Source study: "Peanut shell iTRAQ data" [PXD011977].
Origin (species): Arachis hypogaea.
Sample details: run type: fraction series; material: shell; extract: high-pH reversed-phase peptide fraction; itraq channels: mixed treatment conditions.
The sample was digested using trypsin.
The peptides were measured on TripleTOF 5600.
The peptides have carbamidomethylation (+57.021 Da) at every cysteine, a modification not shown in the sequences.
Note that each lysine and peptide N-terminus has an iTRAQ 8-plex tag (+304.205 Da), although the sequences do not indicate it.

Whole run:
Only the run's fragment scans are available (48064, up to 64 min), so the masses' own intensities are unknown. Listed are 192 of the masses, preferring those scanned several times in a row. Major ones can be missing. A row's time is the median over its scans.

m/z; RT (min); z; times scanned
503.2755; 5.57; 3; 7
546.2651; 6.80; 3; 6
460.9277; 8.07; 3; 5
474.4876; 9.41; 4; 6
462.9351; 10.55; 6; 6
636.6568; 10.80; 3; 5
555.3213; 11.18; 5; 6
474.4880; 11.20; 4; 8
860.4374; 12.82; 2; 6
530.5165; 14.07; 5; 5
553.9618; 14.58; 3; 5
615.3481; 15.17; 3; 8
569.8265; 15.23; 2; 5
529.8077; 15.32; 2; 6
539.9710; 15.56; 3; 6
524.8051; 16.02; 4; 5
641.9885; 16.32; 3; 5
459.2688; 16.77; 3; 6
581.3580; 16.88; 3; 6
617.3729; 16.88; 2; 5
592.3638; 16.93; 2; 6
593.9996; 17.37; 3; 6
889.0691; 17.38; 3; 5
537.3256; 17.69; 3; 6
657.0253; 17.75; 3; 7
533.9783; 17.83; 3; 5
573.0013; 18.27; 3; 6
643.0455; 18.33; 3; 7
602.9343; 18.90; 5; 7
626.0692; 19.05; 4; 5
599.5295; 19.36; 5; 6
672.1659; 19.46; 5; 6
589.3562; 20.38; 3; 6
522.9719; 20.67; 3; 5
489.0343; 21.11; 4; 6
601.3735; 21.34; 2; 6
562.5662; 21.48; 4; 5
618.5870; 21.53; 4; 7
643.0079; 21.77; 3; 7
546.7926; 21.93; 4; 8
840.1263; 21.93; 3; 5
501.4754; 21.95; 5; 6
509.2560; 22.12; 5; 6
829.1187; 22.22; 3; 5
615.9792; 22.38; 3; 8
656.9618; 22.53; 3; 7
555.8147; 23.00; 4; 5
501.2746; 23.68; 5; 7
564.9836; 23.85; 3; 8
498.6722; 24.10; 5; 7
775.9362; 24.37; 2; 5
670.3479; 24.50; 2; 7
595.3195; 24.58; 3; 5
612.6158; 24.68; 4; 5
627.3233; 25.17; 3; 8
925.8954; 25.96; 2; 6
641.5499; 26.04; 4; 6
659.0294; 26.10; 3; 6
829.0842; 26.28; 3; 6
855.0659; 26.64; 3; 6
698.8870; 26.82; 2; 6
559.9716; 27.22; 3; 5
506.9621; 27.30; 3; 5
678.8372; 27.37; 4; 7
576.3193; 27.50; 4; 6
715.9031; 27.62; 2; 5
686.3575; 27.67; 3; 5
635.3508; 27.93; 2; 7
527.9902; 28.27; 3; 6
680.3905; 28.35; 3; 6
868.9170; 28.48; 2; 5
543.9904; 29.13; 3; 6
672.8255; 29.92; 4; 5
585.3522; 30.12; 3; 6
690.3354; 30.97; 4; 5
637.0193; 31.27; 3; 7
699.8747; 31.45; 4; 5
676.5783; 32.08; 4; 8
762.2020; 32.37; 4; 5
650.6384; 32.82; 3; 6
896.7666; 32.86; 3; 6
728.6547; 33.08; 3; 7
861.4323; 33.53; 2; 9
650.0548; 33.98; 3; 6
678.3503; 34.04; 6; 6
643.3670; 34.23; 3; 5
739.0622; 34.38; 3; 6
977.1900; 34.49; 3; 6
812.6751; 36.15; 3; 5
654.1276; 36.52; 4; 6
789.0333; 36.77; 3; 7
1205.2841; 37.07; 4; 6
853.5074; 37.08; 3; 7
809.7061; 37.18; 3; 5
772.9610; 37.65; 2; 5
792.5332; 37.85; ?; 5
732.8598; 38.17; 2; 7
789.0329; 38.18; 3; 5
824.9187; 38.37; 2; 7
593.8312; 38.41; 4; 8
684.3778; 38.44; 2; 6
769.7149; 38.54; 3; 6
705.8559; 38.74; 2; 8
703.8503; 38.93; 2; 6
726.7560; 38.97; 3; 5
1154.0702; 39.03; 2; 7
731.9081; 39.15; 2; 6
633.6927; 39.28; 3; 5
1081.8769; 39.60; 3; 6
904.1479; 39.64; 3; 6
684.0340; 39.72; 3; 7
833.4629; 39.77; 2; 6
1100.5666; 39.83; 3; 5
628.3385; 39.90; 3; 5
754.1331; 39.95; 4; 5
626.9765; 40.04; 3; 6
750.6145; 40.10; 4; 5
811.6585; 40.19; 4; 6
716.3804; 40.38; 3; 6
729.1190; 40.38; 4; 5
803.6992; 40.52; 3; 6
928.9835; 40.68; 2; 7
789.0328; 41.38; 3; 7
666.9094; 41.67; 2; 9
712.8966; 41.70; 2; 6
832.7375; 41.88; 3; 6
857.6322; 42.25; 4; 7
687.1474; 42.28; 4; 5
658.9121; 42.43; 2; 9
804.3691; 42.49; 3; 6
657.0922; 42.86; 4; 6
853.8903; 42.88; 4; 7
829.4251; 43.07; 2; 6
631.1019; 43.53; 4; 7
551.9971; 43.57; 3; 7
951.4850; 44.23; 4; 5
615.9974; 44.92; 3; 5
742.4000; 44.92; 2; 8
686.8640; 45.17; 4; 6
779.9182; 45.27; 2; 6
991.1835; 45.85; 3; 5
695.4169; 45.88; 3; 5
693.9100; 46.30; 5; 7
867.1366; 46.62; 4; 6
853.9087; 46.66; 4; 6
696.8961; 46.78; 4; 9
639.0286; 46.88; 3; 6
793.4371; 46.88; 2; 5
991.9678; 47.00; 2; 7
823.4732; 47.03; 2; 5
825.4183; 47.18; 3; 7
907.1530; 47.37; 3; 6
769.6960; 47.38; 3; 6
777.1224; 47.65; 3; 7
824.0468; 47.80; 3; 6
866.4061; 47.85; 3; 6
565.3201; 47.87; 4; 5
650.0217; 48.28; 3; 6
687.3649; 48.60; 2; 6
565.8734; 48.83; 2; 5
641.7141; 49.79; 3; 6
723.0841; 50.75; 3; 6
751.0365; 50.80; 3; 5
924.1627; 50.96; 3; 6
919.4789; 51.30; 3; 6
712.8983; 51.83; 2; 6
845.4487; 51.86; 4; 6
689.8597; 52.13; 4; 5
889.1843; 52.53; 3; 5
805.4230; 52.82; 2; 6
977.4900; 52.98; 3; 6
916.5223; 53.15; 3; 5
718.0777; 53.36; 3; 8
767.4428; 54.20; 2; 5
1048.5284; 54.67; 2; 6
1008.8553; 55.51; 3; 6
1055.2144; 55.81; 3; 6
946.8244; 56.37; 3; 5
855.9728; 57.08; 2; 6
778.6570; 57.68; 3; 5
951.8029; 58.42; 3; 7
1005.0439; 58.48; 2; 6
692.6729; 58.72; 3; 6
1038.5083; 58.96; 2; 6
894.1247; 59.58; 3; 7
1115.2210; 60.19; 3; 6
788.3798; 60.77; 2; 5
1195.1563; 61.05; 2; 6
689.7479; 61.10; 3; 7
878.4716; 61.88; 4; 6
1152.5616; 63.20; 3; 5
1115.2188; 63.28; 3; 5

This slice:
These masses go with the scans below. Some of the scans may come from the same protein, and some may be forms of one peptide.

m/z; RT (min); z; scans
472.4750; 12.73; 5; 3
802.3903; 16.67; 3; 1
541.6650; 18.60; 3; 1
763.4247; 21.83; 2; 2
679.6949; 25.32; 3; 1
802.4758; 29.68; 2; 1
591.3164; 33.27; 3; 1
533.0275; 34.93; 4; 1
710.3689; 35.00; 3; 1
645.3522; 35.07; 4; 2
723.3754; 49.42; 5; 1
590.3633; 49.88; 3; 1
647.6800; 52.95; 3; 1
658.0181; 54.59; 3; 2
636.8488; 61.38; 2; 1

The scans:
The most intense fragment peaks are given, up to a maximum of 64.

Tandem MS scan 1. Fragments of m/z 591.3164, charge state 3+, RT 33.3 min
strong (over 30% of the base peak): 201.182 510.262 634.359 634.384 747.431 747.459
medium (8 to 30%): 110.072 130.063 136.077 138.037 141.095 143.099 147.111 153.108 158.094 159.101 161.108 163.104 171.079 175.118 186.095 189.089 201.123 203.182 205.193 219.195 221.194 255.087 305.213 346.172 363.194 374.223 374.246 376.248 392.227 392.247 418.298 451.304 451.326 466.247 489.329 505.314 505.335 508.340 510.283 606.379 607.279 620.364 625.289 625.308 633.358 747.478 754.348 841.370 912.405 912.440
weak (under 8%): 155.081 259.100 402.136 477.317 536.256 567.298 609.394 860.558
Ions assigned: y4 = 510.262, b3 = 634.384, b4 = 747.459, y1 = 175.118, b1 = 392.247, y8 = 912.405, y11-H2O^2 = 625.308, y5 = 625.289, y7 = 841.370, intact tag = 305.213, b2 = 505.335, a3 = 606.379, y3-NH3 = 346.172, y3 = 363.194, y6 = 754.348, y5-H2O = 607.279, y1-NH3 = 158.094
Putative peptide: SLELIASEN[Deamidated]FTSR - 99%

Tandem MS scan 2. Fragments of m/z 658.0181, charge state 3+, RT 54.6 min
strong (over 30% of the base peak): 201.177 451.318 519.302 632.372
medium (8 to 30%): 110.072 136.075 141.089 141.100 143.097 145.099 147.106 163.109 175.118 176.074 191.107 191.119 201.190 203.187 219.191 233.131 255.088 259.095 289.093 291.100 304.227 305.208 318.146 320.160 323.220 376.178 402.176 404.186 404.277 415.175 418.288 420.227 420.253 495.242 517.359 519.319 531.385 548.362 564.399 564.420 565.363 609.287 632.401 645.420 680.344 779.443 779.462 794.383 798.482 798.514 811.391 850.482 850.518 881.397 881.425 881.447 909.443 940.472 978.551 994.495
Ions assigned: b2 = 519.302, b1 = 404.277, y8 = 881.425, b3 = 632.401, b4 = 779.462, y1 = 175.118, y7 = 794.383, b6 = 978.551, y6 = 680.344, y5 = 609.287, b5 = 850.482, y9 = 994.495
Putative peptide: VDIFAQLSNASEAFR - 99%

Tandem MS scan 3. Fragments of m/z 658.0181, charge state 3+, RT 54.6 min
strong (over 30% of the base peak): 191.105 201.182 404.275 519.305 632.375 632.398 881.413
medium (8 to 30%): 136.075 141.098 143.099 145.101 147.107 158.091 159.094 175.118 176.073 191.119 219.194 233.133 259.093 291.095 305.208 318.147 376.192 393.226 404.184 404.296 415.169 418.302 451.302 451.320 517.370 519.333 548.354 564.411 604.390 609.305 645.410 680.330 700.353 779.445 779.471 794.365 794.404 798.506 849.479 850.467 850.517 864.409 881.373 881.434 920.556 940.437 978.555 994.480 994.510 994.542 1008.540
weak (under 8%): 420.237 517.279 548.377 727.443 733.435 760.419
The same precursor as scan 2 and at about the same time. Recurring here: that scan's b3, b4, b6, y1, y6, y7, y8 and y9.
Ions assigned: b2 = 519.305, b3 = 632.398, y8 = 881.413, b1 = 404.275, b4 = 779.471, y1 = 175.118, y7 = 794.365, y3 = 393.226, y3-NH3 = 376.192, y5 = 609.305, b6 = 978.555, y1-NH3 = 158.091, y9 = 994.510, y6 = 680.330, a3 = 604.390
Putative peptide: VDIFAQLSNASEAFR - 99%

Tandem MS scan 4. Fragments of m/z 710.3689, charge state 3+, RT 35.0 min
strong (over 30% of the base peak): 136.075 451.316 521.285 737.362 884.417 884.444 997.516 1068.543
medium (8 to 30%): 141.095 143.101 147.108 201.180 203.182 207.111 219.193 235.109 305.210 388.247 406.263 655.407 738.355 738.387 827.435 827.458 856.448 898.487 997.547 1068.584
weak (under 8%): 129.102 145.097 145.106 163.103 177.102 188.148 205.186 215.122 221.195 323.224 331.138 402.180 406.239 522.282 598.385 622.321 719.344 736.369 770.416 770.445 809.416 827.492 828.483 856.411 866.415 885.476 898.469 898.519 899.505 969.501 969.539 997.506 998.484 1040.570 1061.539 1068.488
Ions assigned: imm. Y = 136.075, b4 = 737.362, b5 = 884.444, b7 = 1068.543, b2 = 521.285, y1 = 451.316, b6 = 997.516, y3 = 655.407, y5 = 827.458, AY-CO internal = 207.111, AY internal = 235.109, b1 = 406.263, intact tag = 305.210, y6 = 898.487, y2 = 598.385, y4 = 770.445, b4-H2O = 719.344, y7-H2O^2 = 522.282, b5-H2O = 866.415, y7 = 1061.539
Putative peptide: TN[Deamidated]TDFLAYAGDGFK - 99%

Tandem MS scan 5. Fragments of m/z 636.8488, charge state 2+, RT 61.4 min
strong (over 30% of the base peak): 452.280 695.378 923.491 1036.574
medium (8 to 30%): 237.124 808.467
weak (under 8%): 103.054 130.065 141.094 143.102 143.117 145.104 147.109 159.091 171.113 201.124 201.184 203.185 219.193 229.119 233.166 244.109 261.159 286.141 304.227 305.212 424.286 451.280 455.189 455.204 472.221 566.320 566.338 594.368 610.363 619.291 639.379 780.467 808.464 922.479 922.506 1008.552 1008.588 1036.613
Ions assigned: b5 = 923.491, b1 = 452.280, b3 = 695.378, b6 = 1036.574, y2 = 237.124, b4 = 808.467, a1 = 424.286, WGID internal = 472.221, GID internal = 286.141, a2 = 610.363, intact tag = 305.212, ID internal = 229.119, a4 = 780.467, ID-CO internal = 201.124, GI internal = 171.113, imm. W = 159.091, GI-CO internal = 143.117, LF-CO internal = 233.166, LF internal = 261.159, WG internal = 244.109
Putative peptide: FWGIDLFA - 65%

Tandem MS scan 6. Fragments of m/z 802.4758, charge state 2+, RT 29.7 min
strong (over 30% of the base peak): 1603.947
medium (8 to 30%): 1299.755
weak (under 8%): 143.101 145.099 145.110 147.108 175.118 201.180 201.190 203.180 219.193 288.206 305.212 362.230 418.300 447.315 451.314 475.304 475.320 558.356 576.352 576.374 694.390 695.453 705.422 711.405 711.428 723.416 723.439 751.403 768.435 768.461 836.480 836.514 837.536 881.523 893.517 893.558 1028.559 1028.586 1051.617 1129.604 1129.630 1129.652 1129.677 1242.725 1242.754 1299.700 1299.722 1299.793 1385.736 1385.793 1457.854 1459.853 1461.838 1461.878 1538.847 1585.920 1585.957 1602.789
Ions assigned: p = 1603.947, y8 = 768.435, b1 = 362.230, y11 = 1129.630, y9 = 881.523, b2 = 475.320, y1 = 175.118, y7 = 711.405, y10 = 1028.586, b3 = 576.374, y12 = 1242.725, a2 = 447.315, b5 = 836.514, b4 = 723.439, y2 = 288.206, y8-NH3 = 751.403, b3-H2O = 558.356, intact tag = 305.212, y7-NH3 = 694.390, b4-H2O = 705.422
Putative peptide: GLTFIGPPASAIR - 99%

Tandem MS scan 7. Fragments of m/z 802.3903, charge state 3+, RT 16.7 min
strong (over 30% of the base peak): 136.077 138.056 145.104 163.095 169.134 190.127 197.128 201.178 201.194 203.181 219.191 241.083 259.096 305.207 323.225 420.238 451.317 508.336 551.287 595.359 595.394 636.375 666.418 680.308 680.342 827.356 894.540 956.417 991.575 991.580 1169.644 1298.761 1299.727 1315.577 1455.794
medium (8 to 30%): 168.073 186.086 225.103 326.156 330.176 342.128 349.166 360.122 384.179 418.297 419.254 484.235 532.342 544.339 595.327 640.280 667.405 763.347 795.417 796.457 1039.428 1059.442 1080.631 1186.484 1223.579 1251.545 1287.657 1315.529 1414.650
Ions assigned: y7 = 991.575, y2 = 508.336, b1 = 420.238, b4 = 827.356, y1 = 451.317, b5 = 956.417, b2 = 551.287, y4 = 666.418, b7 = 1186.484, PVEAS internal = 484.235, b8 = 1315.529, b6-H2O = 1039.428
Putative peptide: DMEM[Oxidation]ETEEVPVEASGK - 85% / DM[Oxidation]EMETEEVPVEASGK - 10%

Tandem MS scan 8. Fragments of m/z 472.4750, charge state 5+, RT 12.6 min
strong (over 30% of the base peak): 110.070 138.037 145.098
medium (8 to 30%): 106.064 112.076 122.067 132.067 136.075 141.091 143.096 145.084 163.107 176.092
Ions assigned: nothing assigned
Putative peptide: not identified

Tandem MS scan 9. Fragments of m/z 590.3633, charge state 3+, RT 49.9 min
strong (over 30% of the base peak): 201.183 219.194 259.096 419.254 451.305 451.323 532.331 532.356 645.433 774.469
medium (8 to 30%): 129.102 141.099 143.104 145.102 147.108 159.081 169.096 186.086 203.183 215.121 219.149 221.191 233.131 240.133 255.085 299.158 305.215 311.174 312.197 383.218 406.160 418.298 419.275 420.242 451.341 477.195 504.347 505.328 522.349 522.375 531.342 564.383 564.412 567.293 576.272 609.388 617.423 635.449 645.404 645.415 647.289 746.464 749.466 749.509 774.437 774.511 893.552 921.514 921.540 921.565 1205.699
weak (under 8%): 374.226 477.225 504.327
Ions assigned: b1 = 419.254, b2 = 532.331, b4 = 774.469, y1 = 451.323, y2 = 564.412, a2 = 504.347, b5 = 921.540, intact tag = 305.215, a5 = 893.552, a3 = 617.423, y3 = 635.449, b8 = 1205.699, b3 = 645.415
Putative peptide: NIIEFVNALK - 99%

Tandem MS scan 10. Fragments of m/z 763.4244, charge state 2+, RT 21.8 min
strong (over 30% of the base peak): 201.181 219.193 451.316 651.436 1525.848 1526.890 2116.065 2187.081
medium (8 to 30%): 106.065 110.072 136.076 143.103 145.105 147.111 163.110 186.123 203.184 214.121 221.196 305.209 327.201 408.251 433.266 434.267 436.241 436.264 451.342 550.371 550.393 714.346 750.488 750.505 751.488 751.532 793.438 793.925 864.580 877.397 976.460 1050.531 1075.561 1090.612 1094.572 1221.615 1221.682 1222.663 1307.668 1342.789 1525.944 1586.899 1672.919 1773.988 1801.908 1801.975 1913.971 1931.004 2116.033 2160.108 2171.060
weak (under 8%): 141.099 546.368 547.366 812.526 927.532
Ions assigned: y1 = 451.316, y2 = 550.393, b3 = 714.346, b4 = 877.397, b6 = 1075.561, y6 = 1090.612, b5 = 976.460, imm. Y = 136.076, a1 = 408.251, y4 = 812.526, y5 = 927.532
Putative peptide: MYDYVVK - 99%

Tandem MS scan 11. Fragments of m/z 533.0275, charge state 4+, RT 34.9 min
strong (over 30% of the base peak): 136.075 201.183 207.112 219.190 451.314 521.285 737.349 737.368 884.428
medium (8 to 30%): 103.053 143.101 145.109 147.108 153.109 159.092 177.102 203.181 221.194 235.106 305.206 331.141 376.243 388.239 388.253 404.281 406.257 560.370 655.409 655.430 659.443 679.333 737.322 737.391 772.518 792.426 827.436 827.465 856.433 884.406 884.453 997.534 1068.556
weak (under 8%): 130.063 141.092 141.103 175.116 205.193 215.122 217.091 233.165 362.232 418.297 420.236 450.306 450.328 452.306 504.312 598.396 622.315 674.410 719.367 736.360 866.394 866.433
The same neutral mass as scan 4, in a different charge state and at about the same time. Shared peaks include scan 4's b4, b5, b6, b7, y1, y2, y3 and y5.
Ions assigned: y1 = 451.314, imm. Y = 136.075, b4 = 737.368, b2 = 521.285, b5 = 884.428, b7 = 1068.556, b1 = 406.257, y5 = 827.465, a5 = 856.433, b6 = 997.534, y3 = 655.409, y2 = 598.396, b5-H2O = 866.433
Putative peptide: TN[Deamidated]TDFLAYAGDGFK - 99%

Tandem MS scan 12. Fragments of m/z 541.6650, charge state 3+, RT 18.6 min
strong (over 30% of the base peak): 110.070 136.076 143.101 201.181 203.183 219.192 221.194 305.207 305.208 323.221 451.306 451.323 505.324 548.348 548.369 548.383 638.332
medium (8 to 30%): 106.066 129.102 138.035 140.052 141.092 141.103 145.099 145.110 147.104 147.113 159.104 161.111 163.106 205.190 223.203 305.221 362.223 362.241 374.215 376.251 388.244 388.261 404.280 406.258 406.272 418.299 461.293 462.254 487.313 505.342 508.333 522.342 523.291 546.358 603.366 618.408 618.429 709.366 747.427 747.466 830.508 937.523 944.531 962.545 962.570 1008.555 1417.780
Ions assigned: y2 = 548.369, y1 = 451.323, b2 = 505.324, b1 = 406.258, b3 = 618.408, b2-H2O = 487.313, b4 = 747.466, b6-H2O = 944.531, b6 = 962.545, b5-H2O = 830.508
Putative peptide: TVLETNLPK - 90%

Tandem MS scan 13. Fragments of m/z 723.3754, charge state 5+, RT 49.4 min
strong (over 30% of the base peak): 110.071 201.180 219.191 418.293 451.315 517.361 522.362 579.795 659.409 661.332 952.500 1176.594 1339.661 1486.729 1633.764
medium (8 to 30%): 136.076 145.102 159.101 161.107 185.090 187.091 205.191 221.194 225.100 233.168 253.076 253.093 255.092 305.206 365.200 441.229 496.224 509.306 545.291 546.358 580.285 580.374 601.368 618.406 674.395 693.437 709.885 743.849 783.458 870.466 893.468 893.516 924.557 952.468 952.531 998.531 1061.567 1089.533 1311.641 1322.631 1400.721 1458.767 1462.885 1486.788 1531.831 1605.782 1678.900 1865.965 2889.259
Ions assigned: y1 = 451.315, imm. H = 110.071, b1 = 418.293, b10 = 1486.729, b9 = 1339.661, b8 = 1176.594, y2 = 522.362, b11 = 1633.764, b6 = 952.500, b9-H2O^2 = 661.332, y3 = 659.409, b8-H2O^2 = 579.795, imm. Y = 136.076, DH internal = 253.093, y11 = 1678.900, b2 = 546.358, b7^2 = 545.291, b16-NH3^2 = 1089.533, y10 = 1531.831, b9-NH3 = 1322.631, b8-NH3^2 = 580.285, y9-H2O = 1400.721, HS internal = 225.100, y9^2 = 709.885
Putative peptide: LQAGYDHSYFFISTFIEDHIQHHAK - 99%

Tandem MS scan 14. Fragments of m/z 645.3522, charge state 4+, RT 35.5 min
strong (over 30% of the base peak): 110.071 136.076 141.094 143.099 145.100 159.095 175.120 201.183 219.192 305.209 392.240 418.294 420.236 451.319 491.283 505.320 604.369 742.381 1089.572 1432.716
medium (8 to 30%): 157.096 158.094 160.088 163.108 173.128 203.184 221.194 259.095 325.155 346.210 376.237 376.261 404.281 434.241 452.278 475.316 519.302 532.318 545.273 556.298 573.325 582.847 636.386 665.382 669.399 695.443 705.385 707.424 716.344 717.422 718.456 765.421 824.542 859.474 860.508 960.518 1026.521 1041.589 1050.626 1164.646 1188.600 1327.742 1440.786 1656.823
Ions assigned: imm. Y = 136.076, y1 = 175.120, y5 = 742.381, y4 = 556.298, b5^2 = 582.847, y8 = 1026.521, y1-NH3 = 158.094, b2 = 824.542, b4 = 1050.626
Putative peptide: KSPENFQIGQVWAFYR - 90%

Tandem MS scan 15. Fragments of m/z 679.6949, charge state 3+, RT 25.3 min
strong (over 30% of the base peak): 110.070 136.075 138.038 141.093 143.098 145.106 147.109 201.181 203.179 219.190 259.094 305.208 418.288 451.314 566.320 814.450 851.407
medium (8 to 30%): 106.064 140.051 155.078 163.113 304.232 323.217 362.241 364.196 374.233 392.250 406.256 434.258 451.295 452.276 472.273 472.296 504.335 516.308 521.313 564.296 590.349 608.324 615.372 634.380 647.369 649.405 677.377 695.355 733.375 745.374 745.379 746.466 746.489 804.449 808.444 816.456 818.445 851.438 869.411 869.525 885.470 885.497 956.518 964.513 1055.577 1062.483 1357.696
Ions assigned: y8 = 814.450, b6-H2O = 851.407, y4 = 472.296, y9 = 885.470, b6 = 869.411, b3 = 608.324, y10 = 956.518, b4 = 695.355, b1 = 406.256, y11 = 1055.577
Putative peptide: TSDSSSLVAAGGLDSLPR - 90%

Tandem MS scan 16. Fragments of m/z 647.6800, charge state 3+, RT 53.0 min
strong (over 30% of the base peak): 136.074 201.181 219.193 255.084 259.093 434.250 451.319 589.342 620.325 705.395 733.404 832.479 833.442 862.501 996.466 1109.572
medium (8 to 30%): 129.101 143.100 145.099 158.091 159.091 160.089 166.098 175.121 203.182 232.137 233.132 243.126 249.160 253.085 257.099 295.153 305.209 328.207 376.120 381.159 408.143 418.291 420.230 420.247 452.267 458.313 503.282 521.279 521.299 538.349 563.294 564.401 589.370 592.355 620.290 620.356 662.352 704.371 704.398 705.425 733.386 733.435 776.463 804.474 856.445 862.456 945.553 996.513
Ions assigned: b3 = 620.325, imm. Y = 136.074, b4 = 733.404, y8 = 996.466, y5 = 589.342, b5 = 832.479, b1 = 434.250, y9 = 1109.572, y6 = 704.371, y1 = 175.121, y4 = 458.313, b2 = 563.294, y2 = 232.137, a5 = 804.474, y1-NH3 = 158.091, b6 = 945.553
Putative peptide: EEGLVLYEDMILGR - 99%

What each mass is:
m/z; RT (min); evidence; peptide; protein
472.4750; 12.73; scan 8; unknown; -
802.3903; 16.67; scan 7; DMEM[Oxidation]ETEEVPVEASGK (site uncertain); Nucleolar protein 56 (A0A444Z111)
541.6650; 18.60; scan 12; TVLETNLPK; Nucleolar protein 56 (A0A444Z111)
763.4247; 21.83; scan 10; MYDYVVK; S-formylglutathione hydrolase (A0A445CLS5)
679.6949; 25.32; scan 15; TSDSSSLVAAGGLDSLPR; Protein MOR1 (A0A445BCP2)
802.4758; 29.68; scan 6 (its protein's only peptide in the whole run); GLTFIGPPASAIR; Methylcrotonoyl-CoA carboxylase subunit alpha (A0A445EFE9) (rests on one peptide)
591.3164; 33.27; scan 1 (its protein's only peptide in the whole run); SLELIASEN[Deamidated]FTSR; Serine hydroxymethyltransferase (A0A444ZP19) (rests on one peptide)
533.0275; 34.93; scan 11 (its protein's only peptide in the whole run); TN[Deamidated]TDFLAYAGDGFK; 23 kDa subunit of oxygen evolving system of photosystem II (A0A445C3W5) (rests on one peptide)
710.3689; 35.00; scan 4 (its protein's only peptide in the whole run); TN[Deamidated]TDFLAYAGDGFK; 23 kDa subunit of oxygen evolving system of photosystem II (A0A445C3W5) (rests on one peptide)
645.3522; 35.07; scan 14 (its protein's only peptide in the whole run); KSPENFQIGQVWAFYR; J domain-containing protein (A0A445DKF5) (rests on one peptide)
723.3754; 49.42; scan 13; LQAGYDHSYFFISTFIEDHIQHHAK; S-formylglutathione hydrolase (A0A445CLS5)
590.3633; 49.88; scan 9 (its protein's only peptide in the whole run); NIIEFVNALK; Glycosyltransferase (A0A444ZQY2) (rests on one peptide)
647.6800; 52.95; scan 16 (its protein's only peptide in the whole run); EEGLVLYEDMILGR; Pyruvate dehydrogenase E1 component subunit alpha (A0A445EHL8) (rests on one peptide)
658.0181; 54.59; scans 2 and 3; VDIFAQLSNASEAFR; Protein MOR1 (A0A445BCP2)
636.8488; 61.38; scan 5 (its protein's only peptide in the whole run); FWGIDLFA (uncertain); NADP-dependent oxidoreductase domain-containing protein (A0A445A8S3), if the peptide is right (rests on one peptide)

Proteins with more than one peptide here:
- Scans 2, 3 and 15: 2 peptides of Protein MOR1 (Ahy_A09g041405, A0A445BCP2). These scans cover residues 833-850 and 1814-1828 of its 2001 residues.
- Scans 7 and 12: 2 peptides of Nucleolar protein 56 (Ahy_B05g075329, A0A444Z111). These scans cover residues 77-85 and 506-521 of its 611 residues.
- Scans 10 and 13: 2 peptides of S-formylglutathione hydrolase (Ahy_A06g026813, A0A445CLS5). These scans cover residues 124-130 and 258-282 of its 287 residues.